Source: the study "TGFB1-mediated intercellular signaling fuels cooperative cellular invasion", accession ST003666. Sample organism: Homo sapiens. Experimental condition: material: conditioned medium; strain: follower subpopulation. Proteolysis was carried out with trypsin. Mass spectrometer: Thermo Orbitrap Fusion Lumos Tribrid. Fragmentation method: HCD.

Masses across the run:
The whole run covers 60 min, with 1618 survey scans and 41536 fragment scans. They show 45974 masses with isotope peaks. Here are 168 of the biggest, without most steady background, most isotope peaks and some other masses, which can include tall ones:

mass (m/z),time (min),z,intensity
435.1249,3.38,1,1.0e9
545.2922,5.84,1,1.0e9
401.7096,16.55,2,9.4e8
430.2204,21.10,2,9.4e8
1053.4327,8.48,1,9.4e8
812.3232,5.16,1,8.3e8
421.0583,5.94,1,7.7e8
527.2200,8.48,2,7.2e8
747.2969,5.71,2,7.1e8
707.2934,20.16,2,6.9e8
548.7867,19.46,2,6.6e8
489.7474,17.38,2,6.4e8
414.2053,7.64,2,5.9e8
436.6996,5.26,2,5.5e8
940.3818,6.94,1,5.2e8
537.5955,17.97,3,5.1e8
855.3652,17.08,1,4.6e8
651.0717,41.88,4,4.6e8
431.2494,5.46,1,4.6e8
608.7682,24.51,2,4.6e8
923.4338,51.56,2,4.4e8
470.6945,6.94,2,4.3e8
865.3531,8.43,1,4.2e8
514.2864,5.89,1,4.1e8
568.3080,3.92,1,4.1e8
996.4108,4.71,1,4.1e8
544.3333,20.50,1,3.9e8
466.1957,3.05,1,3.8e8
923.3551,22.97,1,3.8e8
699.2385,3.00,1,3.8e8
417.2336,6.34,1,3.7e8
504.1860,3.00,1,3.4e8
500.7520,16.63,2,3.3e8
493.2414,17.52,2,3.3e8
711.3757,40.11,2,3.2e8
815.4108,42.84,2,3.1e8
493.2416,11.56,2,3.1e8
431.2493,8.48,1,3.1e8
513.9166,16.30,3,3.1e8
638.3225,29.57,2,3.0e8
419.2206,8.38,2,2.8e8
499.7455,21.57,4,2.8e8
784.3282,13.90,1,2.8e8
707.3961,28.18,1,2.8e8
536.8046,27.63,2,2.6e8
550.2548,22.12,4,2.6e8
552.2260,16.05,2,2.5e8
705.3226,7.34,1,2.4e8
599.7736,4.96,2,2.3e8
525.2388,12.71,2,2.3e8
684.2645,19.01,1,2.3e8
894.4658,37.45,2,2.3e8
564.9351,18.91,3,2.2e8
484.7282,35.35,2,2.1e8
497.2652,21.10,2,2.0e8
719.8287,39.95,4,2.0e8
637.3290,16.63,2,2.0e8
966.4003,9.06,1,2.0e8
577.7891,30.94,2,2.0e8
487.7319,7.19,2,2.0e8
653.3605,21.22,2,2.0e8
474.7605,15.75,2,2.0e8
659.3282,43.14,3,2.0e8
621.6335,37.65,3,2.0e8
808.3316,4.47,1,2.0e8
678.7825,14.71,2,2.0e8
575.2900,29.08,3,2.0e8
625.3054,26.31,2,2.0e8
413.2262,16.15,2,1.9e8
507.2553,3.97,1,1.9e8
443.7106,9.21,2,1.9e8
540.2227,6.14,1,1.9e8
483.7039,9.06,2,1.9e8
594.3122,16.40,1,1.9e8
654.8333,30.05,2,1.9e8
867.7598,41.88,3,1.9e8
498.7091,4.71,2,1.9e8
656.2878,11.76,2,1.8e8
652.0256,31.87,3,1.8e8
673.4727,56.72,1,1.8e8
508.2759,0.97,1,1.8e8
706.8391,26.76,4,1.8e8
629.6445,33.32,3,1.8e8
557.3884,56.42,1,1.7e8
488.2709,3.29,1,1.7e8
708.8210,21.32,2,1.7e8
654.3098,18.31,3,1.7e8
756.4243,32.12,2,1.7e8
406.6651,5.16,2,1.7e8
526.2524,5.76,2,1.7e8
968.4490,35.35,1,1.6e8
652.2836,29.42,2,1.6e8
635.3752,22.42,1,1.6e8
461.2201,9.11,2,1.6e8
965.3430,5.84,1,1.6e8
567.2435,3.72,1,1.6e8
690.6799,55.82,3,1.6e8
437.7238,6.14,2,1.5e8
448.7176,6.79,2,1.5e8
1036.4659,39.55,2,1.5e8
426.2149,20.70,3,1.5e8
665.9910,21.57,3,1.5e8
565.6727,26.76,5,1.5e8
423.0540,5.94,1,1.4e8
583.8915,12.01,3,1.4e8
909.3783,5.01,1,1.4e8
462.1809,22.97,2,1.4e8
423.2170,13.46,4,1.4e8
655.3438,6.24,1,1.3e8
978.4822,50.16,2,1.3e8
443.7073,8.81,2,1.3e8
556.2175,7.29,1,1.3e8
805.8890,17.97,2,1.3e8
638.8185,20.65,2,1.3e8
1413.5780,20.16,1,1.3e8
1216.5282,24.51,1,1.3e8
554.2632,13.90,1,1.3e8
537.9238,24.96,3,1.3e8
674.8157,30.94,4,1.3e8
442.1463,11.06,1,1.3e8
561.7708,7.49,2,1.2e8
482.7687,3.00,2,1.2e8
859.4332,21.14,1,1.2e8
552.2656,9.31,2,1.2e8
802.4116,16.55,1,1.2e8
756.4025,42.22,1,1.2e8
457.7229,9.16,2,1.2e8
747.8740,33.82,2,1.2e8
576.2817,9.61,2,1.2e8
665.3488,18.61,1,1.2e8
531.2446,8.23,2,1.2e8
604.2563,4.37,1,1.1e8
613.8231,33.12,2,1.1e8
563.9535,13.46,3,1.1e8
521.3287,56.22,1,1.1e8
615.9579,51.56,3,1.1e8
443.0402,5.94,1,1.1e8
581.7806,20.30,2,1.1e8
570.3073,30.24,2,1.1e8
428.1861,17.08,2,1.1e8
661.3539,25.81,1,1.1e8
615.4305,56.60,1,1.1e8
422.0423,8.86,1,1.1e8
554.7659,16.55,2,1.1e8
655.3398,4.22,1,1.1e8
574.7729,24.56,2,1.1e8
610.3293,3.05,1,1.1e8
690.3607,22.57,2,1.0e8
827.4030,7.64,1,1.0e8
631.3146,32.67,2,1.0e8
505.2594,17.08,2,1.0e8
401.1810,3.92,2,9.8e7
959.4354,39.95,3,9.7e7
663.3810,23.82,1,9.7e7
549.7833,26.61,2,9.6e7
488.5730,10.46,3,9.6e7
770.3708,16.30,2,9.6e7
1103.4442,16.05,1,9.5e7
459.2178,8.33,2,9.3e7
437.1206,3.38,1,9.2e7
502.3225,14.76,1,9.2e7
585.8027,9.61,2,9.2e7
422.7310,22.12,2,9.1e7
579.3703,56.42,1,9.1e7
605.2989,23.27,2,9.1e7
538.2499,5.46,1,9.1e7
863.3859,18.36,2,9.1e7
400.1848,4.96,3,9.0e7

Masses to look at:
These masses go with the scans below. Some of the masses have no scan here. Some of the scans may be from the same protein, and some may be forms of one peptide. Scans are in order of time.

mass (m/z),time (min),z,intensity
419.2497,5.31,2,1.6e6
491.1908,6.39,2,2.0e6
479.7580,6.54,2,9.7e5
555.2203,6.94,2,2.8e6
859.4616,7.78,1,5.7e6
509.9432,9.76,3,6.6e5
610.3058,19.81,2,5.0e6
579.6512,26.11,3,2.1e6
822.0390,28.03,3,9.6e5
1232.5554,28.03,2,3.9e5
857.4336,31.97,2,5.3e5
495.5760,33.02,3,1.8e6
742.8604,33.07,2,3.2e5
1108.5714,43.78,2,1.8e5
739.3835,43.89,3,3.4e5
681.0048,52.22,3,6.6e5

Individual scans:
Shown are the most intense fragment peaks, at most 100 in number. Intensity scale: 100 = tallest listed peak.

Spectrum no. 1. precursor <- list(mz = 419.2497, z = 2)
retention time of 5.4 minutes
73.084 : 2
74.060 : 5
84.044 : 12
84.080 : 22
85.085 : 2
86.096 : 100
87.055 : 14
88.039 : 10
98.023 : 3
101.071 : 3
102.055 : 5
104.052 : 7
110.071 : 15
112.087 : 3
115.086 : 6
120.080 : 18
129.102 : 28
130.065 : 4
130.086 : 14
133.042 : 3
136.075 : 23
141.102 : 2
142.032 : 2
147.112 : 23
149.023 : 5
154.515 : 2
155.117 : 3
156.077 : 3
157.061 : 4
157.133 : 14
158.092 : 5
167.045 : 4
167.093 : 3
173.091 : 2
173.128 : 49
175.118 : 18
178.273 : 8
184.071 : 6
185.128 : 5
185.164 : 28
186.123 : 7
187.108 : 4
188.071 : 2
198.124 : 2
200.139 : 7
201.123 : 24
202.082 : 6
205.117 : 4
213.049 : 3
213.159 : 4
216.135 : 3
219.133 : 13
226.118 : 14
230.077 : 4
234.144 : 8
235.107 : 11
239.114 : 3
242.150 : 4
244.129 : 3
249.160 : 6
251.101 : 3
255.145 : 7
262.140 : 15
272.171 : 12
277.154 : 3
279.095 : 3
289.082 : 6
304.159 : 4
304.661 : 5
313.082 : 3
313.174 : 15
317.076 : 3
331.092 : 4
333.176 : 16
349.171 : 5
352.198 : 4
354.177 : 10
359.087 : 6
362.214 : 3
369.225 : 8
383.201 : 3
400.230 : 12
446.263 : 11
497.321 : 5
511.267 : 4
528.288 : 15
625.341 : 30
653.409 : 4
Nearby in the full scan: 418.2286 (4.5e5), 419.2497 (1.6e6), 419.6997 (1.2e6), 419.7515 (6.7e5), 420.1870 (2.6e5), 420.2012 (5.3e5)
Suggested sequence: VLPQQPR
P(correct): 98%
Protein: Tyrosine-protein kinase receptor UFO (AXL, P30530)
Marked peaks: 86.10 [imm L/I], 625.34 [y5], 185.16 [a2], 175.12 [y1], 528.29 [y4], 313.17 [y5^2+], 84.04 [imm Q-NH3], 272.17 [y2], 400.23 [y3], 354.18 [int PQQ], 255.15 [y2-NH3], 304.66 [y5-NH3^2+], 158.09 [y1-NH3], 213.16 [b2], 511.27 [y4-NH3], 101.07 [imm Q], 112.09 [imm R-NH3], 383.20 [y3-NH3]

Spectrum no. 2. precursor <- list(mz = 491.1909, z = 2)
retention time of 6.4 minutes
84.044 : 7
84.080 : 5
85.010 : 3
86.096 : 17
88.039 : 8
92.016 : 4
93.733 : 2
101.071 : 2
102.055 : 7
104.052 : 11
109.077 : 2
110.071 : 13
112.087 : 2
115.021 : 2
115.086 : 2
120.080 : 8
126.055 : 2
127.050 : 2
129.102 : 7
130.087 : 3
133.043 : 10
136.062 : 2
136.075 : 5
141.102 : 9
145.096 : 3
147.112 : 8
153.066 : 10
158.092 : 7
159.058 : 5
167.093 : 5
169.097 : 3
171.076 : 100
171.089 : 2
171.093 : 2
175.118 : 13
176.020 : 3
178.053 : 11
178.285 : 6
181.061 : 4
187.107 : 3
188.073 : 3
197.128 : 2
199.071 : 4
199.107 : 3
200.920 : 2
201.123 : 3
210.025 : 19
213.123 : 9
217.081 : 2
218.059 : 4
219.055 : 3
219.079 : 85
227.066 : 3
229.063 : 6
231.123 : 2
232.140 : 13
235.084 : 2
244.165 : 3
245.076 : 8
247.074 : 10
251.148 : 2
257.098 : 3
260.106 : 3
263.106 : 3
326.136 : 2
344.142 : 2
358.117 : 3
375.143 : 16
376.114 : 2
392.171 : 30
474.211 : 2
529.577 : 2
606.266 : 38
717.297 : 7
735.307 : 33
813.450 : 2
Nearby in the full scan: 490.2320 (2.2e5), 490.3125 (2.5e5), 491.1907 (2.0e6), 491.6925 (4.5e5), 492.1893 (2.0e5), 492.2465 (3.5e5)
Suggested sequence: DMEDVC(+57.02)GR
P(correct): 95%
Protein: Apolipoprotein E (APOE, P02649)
Marked peaks: 219.08 [a2], 606.27 [y5], 735.31 [y6], 392.17 [y3], 375.14 [y3-NH3], 175.12 [y1], 232.14 [y2], 104.05 [imm M], 133.04 [imm C(cam)], 247.07 [b2], 88.04 [a1], 245.08 [int ED], 84.04 [imm E-H2O], 158.09 [y1-NH3], 717.30 [y6-H2O], 102.06 [imm E], 229.06 [b2-H2O], 218.06 [int C(+57.02)G], 260.11 [int VC(+57.02)], 227.07 [int ED-H2O], 474.21 [y4-NH3], 376.11 [b3], 344.14 [int EDV], 217.08 [int ED-CO], 326.14 [int EDV-H2O], 112.09 [imm R-NH3]

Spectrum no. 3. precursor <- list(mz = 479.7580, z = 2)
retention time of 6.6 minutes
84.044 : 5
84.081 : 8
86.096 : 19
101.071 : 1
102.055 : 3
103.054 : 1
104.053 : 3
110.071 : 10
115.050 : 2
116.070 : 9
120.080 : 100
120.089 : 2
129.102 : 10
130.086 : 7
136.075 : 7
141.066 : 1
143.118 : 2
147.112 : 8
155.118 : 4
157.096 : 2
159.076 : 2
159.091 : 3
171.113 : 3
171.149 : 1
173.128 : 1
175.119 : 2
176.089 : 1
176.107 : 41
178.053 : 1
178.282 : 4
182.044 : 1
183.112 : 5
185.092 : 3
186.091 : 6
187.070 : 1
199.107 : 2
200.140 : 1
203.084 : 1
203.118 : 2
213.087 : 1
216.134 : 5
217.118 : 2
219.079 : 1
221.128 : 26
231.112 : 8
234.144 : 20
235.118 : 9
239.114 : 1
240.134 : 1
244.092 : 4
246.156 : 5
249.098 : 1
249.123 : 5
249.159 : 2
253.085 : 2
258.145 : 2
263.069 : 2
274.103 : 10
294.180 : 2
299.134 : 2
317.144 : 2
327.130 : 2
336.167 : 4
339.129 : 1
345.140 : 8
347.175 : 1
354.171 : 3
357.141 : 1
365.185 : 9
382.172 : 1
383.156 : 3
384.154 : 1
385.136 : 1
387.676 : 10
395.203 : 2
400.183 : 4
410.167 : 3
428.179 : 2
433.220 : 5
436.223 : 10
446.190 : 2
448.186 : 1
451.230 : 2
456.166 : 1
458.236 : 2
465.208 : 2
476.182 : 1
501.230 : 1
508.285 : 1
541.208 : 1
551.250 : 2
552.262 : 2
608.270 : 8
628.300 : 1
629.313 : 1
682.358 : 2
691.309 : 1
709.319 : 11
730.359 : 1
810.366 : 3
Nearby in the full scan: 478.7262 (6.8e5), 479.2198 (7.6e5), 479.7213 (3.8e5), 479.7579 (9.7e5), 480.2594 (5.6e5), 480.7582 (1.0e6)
Suggested sequence: LGSLHPHTP
P(correct): 60%
Protein: Tyrosine-protein kinase receptor UFO (AXL, P30530), if the peptide is right
Marked peaks: 86.10 [imm L/I], 110.07 [imm H], 116.07 [y1], 433.22 [y4-H2O], 336.17 [y3-H2O], 171.11 [b2], 354.17 [y3], 258.15 [b3], 199.11 [y2-H2O], 217.12 [y2], 143.12 [a2], 451.23 [y4], 508.29 [b5], 240.13 [b3-H2O]

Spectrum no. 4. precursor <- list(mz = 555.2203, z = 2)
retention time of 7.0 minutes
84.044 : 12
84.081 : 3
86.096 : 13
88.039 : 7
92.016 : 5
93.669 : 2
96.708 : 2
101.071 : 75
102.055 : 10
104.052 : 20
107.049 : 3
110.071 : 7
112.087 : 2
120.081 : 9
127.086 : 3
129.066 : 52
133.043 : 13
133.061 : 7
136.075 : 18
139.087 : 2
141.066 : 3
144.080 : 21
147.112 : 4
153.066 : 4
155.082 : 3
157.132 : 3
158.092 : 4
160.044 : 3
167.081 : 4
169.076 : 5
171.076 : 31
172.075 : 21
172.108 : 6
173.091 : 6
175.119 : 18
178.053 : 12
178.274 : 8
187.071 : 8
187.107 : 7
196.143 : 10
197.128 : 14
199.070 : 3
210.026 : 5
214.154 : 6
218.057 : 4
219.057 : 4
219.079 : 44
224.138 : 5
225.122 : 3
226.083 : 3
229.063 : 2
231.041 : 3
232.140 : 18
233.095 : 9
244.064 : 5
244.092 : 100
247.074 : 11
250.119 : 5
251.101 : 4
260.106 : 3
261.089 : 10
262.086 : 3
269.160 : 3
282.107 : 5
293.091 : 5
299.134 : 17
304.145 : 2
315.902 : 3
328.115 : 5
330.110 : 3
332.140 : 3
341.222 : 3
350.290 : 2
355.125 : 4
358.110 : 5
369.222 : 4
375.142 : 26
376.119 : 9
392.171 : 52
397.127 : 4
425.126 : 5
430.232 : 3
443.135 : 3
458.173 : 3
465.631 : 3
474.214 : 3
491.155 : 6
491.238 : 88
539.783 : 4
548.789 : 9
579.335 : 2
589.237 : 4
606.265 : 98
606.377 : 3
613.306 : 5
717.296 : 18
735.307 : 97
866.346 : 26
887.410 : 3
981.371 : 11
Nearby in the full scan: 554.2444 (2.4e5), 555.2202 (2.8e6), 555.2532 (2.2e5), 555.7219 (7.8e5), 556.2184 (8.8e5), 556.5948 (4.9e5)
Against scan 2, this peptide measures about 128.06 Da heavier. The peaks in common include that scan's y1, y2, y3, y5 and y6.
Suggested sequence: GADMEDVC(+57.02)GR
P(correct): 99%
Protein: Apolipoprotein E (APOE, P02649)
Marked peaks: 244.09 [b3], 606.27 [y5], 735.31 [y6], 491.24 [y4], 101.07 [a2], 392.17 [y3], 129.07 [b2], 219.08 [int DM-CO], 866.35 [y7], 375.14 [y3-NH3], 104.05 [imm M], 717.30 [y6-H2O], 232.14 [y2], 175.12 [y1], 133.04 [imm C(cam)], 84.04 [imm E-H2O], 247.07 [int DM], 981.37 [y8], 102.06 [imm E], 261.09 [int ME], 376.12 [int DME], 233.10 [int ME-CO], 187.07 [int AD], 88.04 [imm D], 589.24 [y5-NH3], 158.09 [y1-NH3], 218.06 [int C(+57.02)G], 226.08 [b3-H2O], 260.11 [int VC(+57.02)], 474.21 [y4-NH3], 112.09 [imm R-NH3]

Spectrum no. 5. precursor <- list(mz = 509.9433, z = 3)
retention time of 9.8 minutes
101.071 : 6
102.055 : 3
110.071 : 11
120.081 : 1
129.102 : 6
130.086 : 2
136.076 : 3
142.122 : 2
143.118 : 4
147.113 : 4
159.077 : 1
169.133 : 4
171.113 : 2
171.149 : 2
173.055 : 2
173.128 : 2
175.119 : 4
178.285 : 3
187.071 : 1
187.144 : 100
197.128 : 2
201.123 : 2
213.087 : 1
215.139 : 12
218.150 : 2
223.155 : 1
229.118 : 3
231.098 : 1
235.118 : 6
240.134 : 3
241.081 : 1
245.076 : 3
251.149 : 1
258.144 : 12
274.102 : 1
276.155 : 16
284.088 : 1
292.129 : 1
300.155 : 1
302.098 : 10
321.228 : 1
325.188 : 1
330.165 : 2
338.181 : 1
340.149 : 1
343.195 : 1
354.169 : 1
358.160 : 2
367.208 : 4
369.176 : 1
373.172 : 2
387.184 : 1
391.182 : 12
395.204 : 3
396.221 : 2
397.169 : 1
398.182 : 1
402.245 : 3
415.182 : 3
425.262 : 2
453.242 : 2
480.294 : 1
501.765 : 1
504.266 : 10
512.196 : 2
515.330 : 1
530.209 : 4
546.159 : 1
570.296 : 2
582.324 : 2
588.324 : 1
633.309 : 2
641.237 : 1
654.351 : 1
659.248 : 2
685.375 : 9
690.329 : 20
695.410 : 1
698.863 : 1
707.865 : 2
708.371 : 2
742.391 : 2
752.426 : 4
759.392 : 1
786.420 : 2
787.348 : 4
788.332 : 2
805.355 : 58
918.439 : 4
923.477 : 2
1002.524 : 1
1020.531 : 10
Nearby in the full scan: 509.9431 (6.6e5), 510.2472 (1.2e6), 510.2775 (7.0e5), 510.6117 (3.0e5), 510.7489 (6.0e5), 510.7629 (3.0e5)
Suggested sequence: LGSLHPHTPYHIR
P(correct): 99%
Protein: Tyrosine-protein kinase receptor UFO (AXL, P30530)
Marked peaks: 258.14 [b3], 110.07 [imm H], 1020.53 [y8], 504.27 [precursor-NH3^3+], 685.38 [y5], 143.12 [a2], 175.12 [y1], 136.08 [imm Y], 240.13 [b3-H2O], 786.42 [y6], 708.37 [y12^2+ isotope], 453.24 [y7-H2O^2+], 171.11 [b2], 707.87 [y12^2+], 742.39 [b7], 570.30 [y9-H2O^2+], 923.48 [y7], 425.26 [y3], 588.32 [y4], 501.77 [y8-H2O^2+], 1002.52 [y8-H2O], 698.86 [y12-H2O^2+], 343.20 [y5^2+]
Probably mixed in: TLDGELDEK, charge 2, m/z 510.25; its peaks: 147.11 [y1], 215.14 [b2], 276.16 [y2], 330.17 [b3], 387.18 [b4], 391.18 [y3], 633.31 [y5], 690.33 [y6], 805.36 [y7], 918.44 [y8]

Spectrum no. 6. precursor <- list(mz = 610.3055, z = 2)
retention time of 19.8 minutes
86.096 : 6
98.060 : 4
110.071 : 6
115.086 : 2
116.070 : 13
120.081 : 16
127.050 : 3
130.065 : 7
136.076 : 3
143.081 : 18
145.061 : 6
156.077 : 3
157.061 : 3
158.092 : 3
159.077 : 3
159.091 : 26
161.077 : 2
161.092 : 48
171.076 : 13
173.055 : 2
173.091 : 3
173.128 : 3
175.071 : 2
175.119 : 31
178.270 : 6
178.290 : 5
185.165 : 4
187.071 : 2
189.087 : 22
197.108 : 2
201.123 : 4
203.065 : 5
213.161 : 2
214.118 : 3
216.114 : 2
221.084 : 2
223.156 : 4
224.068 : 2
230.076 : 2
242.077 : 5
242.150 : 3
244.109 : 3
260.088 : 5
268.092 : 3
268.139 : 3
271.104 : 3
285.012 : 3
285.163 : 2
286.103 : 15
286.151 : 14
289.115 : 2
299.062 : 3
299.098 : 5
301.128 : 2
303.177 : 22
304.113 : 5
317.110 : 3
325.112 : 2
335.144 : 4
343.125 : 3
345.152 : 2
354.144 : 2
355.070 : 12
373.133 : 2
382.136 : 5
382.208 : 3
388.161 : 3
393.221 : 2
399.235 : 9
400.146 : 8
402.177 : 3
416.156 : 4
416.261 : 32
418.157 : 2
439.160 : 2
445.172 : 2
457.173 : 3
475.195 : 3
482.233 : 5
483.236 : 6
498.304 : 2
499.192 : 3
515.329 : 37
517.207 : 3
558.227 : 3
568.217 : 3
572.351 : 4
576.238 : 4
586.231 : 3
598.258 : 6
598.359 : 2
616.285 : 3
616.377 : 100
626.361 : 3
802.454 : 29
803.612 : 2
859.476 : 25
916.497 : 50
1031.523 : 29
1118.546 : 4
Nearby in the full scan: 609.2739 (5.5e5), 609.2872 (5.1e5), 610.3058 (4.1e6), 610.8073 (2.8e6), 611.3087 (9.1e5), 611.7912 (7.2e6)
Suggested sequence: TSDGGWTVIQR
P(correct): 99%
Protein: Angiopoietin-related protein 4 (ANGPTL4, Q9BY76)
Marked peaks: 616.38 [y5], 916.50 [y8], 161.09 [a2], 515.33 [y4], 416.26 [y3], 175.12 [y1], 1031.52 [y9], 802.45 [y6], 159.09 [imm W], 859.48 [y7], 303.18 [y2], 189.09 [b2], 286.10 [b3-H2O], 286.15 [y2-NH3], 171.08 [b2-H2O], 399.24 [y3-NH3], 400.15 [b5-H2O], 86.10 [imm L/I], 145.06 [int DG-CO], 304.11 [b3], 203.07 [int SD], 242.08 [int SDG-H2O], 260.09 [int SDG], 1118.55 [y10], 416.16 [int DGGW], 185.17 [int VI-CO], 201.12 [int TV], 402.18 [int GGWT], 317.11 [int SDGG], 173.13 [int TV-CO], 158.09 [y1-NH3], 242.15 [int IQ], 343.13 [b4-H2O], 244.11 [int GW], 230.08 [int DGG], 301.13 [int GGW], 418.16 [b5], 393.22 [y6-NH3^2+], 498.30 [y4-NH3], 173.06 [int DG], 175.07 [int SD-CO], 213.16 [int VI], 216.11 [int GW-CO], 345.15 [int GWT]

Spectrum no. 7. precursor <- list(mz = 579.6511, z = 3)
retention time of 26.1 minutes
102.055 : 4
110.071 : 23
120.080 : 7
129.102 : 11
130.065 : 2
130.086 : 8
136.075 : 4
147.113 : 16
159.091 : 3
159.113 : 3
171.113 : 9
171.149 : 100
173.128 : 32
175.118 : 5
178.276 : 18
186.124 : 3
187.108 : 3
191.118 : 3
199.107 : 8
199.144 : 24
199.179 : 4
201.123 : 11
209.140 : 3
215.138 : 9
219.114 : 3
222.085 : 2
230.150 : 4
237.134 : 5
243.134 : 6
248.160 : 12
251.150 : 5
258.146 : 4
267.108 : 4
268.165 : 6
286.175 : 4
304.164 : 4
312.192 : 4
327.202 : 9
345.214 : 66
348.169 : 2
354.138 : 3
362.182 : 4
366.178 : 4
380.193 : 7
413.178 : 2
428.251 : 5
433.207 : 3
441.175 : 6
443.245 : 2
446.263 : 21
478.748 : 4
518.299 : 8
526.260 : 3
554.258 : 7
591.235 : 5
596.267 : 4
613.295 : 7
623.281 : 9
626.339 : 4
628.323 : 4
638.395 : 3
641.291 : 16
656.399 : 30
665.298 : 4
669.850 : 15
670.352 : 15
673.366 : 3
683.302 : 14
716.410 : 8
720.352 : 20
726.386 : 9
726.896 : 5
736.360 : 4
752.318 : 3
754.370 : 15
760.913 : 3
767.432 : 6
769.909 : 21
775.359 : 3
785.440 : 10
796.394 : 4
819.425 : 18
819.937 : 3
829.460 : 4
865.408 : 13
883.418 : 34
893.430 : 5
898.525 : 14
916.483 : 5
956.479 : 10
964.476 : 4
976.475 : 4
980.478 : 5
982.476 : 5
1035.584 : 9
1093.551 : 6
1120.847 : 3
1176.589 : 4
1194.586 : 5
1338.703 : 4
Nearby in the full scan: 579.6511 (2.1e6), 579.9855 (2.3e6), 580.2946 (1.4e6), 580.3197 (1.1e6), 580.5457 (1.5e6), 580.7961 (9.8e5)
Suggested sequence: VVSISSEHLEPITPTK
P(correct): 99%
Protein: Transcription elongation factor SPT5 (SUPT5H, O00267)
Marked peaks: 171.15 [a2], 345.21 [y3], 173.13 [int SI-CO], 656.40 [y6], 199.14 [b2], 110.07 [imm H], 769.91 [y14^2+], 446.26 [y4], 147.11 [y1], 670.35 [y12^2+ isotope], 669.85 [y12^2+], 898.53 [y8], 248.16 [y2], 129.10 [y1-H2O], 201.12 [int SI], 785.44 [y7], 215.14 [int IT], 1035.58 [y9], 726.39 [y13^2+], 171.11 [int TP-CO], 327.20 [y3-H2O], 199.11 [int TP], 130.09 [y1-NH3], 518.30 [y9^2+], 380.19 [int EHL], 441.18 [int SSEH], 268.17 [b3-H2O], 767.43 [y7-H2O], 428.25 [y4-H2O], 251.15 [int HL], 286.18 [b3], 362.18 [int EHL-H2O], 1338.70 [y12], 312.19 [int PIT], 230.15 [y2-H2O], 626.34 [y11^2+], 102.06 [imm E], 267.11 [int EH], 760.91 [y14-H2O^2+], 354.14 [int SEH], 638.40 [y6-H2O], 187.11 [int VS], 159.11 [int VS-CO]
Probably mixed in: IEVHQEEVVAEVHVSTVEER, charge 4, m/z 580.29; its peaks: 175.12 [y1], 243.13 [b2], 304.16 [y2], 433.21 [y3], 720.35 [y6], 736.36 [b6], 819.43 [y7], 865.41 [b7], 956.48 [y8], 964.48 [b8]

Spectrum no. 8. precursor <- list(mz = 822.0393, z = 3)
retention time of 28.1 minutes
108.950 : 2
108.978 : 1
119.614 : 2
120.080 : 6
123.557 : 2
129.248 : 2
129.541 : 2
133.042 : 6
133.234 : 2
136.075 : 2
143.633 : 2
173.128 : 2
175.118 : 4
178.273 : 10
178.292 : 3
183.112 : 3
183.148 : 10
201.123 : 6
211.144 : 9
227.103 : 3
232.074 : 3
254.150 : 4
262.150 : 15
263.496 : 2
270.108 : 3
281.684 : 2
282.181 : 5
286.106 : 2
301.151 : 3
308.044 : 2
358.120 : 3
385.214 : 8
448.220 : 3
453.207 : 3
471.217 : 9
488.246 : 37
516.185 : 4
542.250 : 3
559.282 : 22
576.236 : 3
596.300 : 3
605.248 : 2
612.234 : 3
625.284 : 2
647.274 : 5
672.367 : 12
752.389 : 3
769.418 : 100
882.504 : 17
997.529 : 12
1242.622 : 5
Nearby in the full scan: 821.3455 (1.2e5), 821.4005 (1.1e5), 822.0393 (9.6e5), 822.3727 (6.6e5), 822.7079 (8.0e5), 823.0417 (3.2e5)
Suggested sequence: LSAC(+57.02)GSAC(+57.02)QGTEGSTDLPLAPESR
P(correct): 99%
Protein: Angiopoietin-related protein 4 (ANGPTL4, Q9BY76)
Marked peaks: 769.42 [y7], 488.25 [y4], 559.28 [y5], 882.50 [y8], 262.15 [y2], 997.53 [y9], 672.37 [y6], 183.15 [int LP-CO], 471.22 [y4-NH3], 211.14 [int LP], 385.21 [y7^2+], 201.12 [b2], 133.04 [imm C(cam)], 1242.62 [y12], 282.18 [int PLA], 647.27 [b7], 175.12 [y1], 254.15 [b3-H2O], 183.11 [b2-H2O], 752.39 [y7-NH3], 542.25 [y5-NH3], 232.07 [int AC(+57.02)], 227.10 [int PE], 173.13 [a2]

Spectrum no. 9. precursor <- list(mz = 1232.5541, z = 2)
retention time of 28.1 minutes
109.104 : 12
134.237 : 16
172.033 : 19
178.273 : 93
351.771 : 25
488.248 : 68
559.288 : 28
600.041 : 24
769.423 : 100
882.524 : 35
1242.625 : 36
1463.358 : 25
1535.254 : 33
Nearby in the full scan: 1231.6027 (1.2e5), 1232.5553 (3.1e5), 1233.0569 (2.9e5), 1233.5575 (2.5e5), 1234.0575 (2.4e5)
The same neutral mass as scan 8, in a different charge state and at about the same time. Shared peaks include scan 8's y4, y5, y7 and y12.
Suggested sequence: LSAC(+57.02)GSAC(+57.02)QGTEGSTDLPLAPESR
P(correct): 60%
Protein: Angiopoietin-related protein 4 (ANGPTL4, Q9BY76), if the peptide is right
Marked peaks: 769.42 [y7], 488.25 [y4], 1242.63 [y12], 559.29 [y5]

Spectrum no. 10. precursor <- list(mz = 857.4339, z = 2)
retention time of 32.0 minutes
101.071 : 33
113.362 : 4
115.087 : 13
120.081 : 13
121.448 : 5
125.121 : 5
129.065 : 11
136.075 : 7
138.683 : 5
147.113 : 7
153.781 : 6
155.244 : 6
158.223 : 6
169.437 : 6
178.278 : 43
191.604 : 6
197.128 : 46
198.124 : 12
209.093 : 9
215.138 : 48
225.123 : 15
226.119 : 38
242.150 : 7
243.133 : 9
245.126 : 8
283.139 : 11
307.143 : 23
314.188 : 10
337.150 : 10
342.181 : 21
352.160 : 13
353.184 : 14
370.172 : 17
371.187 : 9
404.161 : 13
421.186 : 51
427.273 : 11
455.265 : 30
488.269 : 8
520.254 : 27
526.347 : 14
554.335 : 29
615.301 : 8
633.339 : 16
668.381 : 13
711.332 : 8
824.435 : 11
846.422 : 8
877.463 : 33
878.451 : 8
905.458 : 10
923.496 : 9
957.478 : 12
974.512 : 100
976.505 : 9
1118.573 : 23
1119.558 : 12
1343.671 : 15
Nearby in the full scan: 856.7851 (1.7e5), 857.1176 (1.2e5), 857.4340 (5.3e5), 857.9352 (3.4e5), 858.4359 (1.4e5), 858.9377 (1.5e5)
Suggested sequence: EIQPQGSPPFLVNC(+57.02)K
P(correct): 99%
Protein: Angiopoietin-related protein 4 (ANGPTL4, Q9BY76)
Marked peaks: 974.51 [y8], 421.19 [y3], 215.14 [a2], 226.12 [int QP], 877.46 [y7], 101.07 [imm Q], 455.27 [int PPFL], 554.34 [int PPFLV], 520.25 [y4], 1118.57 [y10], 307.14 [y2], 342.18 [int PPF], 370.17 [int PQGS], 633.34 [y5], 225.12 [b2-H2O], 1343.67 [y12], 353.18 [b3-H2O], 120.08 [imm F], 404.16 [y3-NH3], 198.12 [int QP-CO], 957.48 [y8-NH3], 283.14 [int PQG], 243.13 [b2], 615.30 [y11-NH3^2+], 242.15 [int IQ], 147.11 [y1]

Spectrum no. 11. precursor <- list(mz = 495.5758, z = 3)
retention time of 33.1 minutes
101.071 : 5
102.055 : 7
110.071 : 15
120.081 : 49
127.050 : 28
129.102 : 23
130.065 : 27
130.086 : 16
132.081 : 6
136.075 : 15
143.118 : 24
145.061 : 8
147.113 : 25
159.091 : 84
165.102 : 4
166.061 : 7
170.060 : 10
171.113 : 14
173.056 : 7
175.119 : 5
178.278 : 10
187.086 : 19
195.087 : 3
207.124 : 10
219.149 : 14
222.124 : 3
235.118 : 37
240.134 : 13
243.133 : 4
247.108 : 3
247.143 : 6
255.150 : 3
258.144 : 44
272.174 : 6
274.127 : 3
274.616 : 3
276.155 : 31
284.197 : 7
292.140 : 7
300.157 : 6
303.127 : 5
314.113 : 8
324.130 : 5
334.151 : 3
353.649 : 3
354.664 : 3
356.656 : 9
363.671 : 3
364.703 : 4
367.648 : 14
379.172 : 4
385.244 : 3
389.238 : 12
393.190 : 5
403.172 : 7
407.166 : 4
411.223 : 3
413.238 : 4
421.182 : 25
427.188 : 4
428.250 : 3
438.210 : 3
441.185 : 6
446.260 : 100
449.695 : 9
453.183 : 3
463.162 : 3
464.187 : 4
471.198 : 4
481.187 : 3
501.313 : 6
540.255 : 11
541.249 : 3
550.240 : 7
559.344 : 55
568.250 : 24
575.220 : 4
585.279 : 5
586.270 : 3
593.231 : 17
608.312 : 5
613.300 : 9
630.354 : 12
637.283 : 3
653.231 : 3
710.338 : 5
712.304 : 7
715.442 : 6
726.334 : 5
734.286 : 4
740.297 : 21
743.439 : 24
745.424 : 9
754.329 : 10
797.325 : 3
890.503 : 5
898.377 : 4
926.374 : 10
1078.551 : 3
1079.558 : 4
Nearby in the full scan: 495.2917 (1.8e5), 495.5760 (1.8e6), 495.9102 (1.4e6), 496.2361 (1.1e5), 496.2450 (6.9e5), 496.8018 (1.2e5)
Suggested sequence: GDPHGEFWLGLEK
P(correct): 99%
Protein: Angiopoietin-related protein 4 (ANGPTL4, Q9BY76)
Marked peaks: 446.26 [y4], 159.09 [imm W], 559.34 [y5], 120.08 [imm F], 258.14 [y2-H2O], 235.12 [int PH], 276.16 [y2], 421.18 [int PHGE], 147.11 [y1], 568.25 [int PHGEF], 143.12 [int LG-CO], 129.10 [y1-H2O], 740.30 [b7], 593.23 [b6], 130.09 [y1-NH3], 110.07 [imm H], 171.11 [int LG], 389.24 [y3], 207.12 [int PH-CO], 754.33 [int PHGEFW], 926.37 [b8], 745.42 [y6], 145.06 [a2], 292.14 [int PHG], 284.20 [int LGL], 173.06 [b2], 712.30 [a7], 102.06 [imm E], 300.16 [int GLE], 324.13 [int HGE], 608.31 [y10^2+], 575.22 [b6-H2O], 471.20 [int HGEF], 413.24 [int LGLE], 243.13 [int LE], 407.17 [b4], 898.38 [a8], 464.19 [b5], 379.17 [a4], 364.70 [y6-NH3^2+], 1079.56 [y9 isotope], 195.09 [int HG], 334.15 [int FW], 1078.55 [y9], 428.25 [y4-H2O]

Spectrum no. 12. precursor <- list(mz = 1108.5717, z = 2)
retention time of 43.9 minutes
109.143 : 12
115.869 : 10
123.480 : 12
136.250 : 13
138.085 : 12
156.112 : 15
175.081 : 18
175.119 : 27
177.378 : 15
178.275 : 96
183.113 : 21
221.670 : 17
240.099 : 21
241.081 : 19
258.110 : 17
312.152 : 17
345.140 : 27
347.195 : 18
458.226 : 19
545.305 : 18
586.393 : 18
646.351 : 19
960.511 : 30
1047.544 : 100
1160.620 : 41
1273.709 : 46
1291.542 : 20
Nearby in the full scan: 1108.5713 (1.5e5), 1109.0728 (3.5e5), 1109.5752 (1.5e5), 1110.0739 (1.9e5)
Suggested sequence: LSEQVQEELLSSQVTQELR
P(correct): 90%
Protein: Apolipoprotein E (APOE, P02649)
Marked peaks: 1047.54 [y9], 1273.71 [y11], 1160.62 [y10], 960.51 [y8], 175.12 [y1], 345.14 [int SEQ], 240.10 [int EQ-H2O], 183.11 [b2-H2O], 458.23 [b4], 646.35 [y5], 545.31 [y4], 258.11 [int EQ], 312.15 [b3-H2O]

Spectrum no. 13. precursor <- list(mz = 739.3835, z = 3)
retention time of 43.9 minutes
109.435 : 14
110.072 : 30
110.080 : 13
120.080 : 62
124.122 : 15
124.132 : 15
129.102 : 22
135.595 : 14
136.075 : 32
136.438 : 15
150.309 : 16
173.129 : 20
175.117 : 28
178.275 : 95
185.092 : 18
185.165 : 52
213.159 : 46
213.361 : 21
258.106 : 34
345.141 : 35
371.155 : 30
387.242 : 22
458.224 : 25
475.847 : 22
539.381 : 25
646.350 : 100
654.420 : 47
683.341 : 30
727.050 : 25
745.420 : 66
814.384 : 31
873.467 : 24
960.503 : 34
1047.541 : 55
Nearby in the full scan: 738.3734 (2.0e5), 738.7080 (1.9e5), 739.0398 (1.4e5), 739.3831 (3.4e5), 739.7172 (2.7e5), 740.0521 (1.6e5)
Same neutral mass as scan 12, at another charge and at about the same time. The peaks in common include that scan's b4, y1, y5, y8 and y9.
Suggested sequence: LSEQVQEELLSSQVTQELR
P(correct): 90%
Protein: Apolipoprotein E (APOE, P02649)
Marked peaks: 646.35 [y5], 745.42 [y6], 1047.54 [y9], 345.14 [int SEQ], 960.50 [y8], 814.38 [b7], 175.12 [y1], 458.22 [b4], 873.47 [y7], 173.13 [a2]

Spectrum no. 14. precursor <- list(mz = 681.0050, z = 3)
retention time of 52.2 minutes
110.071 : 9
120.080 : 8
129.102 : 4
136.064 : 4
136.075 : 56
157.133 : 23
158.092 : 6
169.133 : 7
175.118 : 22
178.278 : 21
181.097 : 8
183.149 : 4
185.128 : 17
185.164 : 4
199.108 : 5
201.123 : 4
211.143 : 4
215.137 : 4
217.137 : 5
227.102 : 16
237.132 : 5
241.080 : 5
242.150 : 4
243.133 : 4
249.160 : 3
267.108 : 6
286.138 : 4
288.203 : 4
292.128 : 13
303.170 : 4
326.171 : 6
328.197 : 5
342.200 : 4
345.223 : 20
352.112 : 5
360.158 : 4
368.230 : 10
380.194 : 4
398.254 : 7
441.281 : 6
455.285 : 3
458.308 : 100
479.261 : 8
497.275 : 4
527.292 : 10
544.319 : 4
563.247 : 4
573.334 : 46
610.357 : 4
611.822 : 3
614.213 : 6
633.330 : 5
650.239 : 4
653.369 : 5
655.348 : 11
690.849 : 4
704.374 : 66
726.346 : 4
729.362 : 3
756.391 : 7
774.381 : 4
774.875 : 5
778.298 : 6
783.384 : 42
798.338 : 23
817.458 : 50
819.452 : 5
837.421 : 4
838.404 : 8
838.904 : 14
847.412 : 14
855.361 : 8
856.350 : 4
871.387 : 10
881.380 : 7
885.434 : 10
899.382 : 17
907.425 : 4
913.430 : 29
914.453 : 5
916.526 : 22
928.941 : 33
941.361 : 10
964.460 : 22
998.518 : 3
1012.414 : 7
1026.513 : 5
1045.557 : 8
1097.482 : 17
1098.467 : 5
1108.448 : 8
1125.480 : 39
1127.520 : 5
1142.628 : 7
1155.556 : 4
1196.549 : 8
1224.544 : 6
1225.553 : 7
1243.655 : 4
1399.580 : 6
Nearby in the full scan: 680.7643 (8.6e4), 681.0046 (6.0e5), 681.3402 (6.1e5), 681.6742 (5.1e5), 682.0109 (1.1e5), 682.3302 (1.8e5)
Suggested sequence: LAYQGQDTPEVLMDIGLR + a sodium ion in place of a proton (+21.982 Da) (site open)
P(correct): 90%
Protein: Tyrosine-protein kinase receptor UFO (AXL, P30530)
Marked peaks: 458.31 [y4], 704.37 [y6], 136.08 [imm Y], 817.46 [y7], 573.33 [y5], 783.38 [y14^2+], 1125.48 [b10], 928.94 [y16^2+], 798.34 [b7], 157.13 [a2], 175.12 [y1], 916.53 [y8], 964.46 [y17^2+], 345.22 [y3], 899.38 [b8], 185.13 [b2], 1097.48 [a10], 227.10 [int PE], 847.41 [y15^2+], 838.90 [y15-NH3^2+], 292.13 [int YQ], 871.39 [a8], 181.10 [int TP-H2O], 1196.55 [a11], 1108.45 [b10-NH3], 838.40 [y15-H2O^2+], 881.38 [b8-H2O], 1142.63 [y10], 1225.55 [b11 isotope], 326.17 [int PEV], 441.28 [y4-NH3], 158.09 [y1-NH3], 1224.54 [b11], 199.11 [int TP], 774.88 [y14-NH3^2+], 328.20 [y3-NH3], 288.20 [y2], 774.38 [y14-H2O^2+], 690.85 [y12^2+], 342.20 [int EVL], 286.14 [int DIG], 360.16 [int LMD]

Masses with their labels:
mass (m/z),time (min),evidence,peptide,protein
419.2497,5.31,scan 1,VLPQQPR,AXL
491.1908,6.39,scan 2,DMEDVC(+57.02)GR,APOE
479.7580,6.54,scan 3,LGSLHPHTP (uncertain),"AXL, if the peptide is right"
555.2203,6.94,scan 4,GADMEDVC(+57.02)GR,APOE
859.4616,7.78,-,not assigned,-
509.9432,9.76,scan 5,LGSLHPHTPYHIR,AXL
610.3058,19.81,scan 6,TSDGGWTVIQR,ANGPTL4
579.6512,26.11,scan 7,VVSISSEHLEPITPTK,SUPT5H
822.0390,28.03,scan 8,LSAC(+57.02)GSAC(+57.02)QGTEGSTDLPLAPESR,ANGPTL4
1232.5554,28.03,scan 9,LSAC(+57.02)GSAC(+57.02)QGTEGSTDLPLAPESR (uncertain),"ANGPTL4, if the peptide is right"
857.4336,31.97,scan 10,EIQPQGSPPFLVNC(+57.02)K,ANGPTL4
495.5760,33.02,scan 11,GDPHGEFWLGLEK,ANGPTL4
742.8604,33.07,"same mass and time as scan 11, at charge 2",GDPHGEFWLGLEK,ANGPTL4
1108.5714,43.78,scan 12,LSEQVQEELLSSQVTQELR,APOE
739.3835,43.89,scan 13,LSEQVQEELLSSQVTQELR,APOE
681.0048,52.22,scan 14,LAYQGQDTPEVLMDIGLR with a sodium ion in place of a proton (+21.982 Da) (unlocalised),AXL

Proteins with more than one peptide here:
- Scans 1, 5 and 14: 3 peptides of Tyrosine-protein kinase receptor UFO (AXL, P30530). These scans cover residues 223-229, 296-308 and 369-386 of its 894 residues. Scan 3 may belong here too.
- Scans 2, 4, 12 and 13: 3 peptides of Apolipoprotein E (APOE, P02649). These scans cover residues 61-79 and 123-132 of its 317 residues.
- Scans 6, 8, 10 and 11: 4 peptides of Angiopoietin-related protein 4 (ANGPTL4, Q9BY76). These scans cover residues 73-96, 203-217, 219-229 and 249-261 of its 406 residues. Scan 9 may belong here too.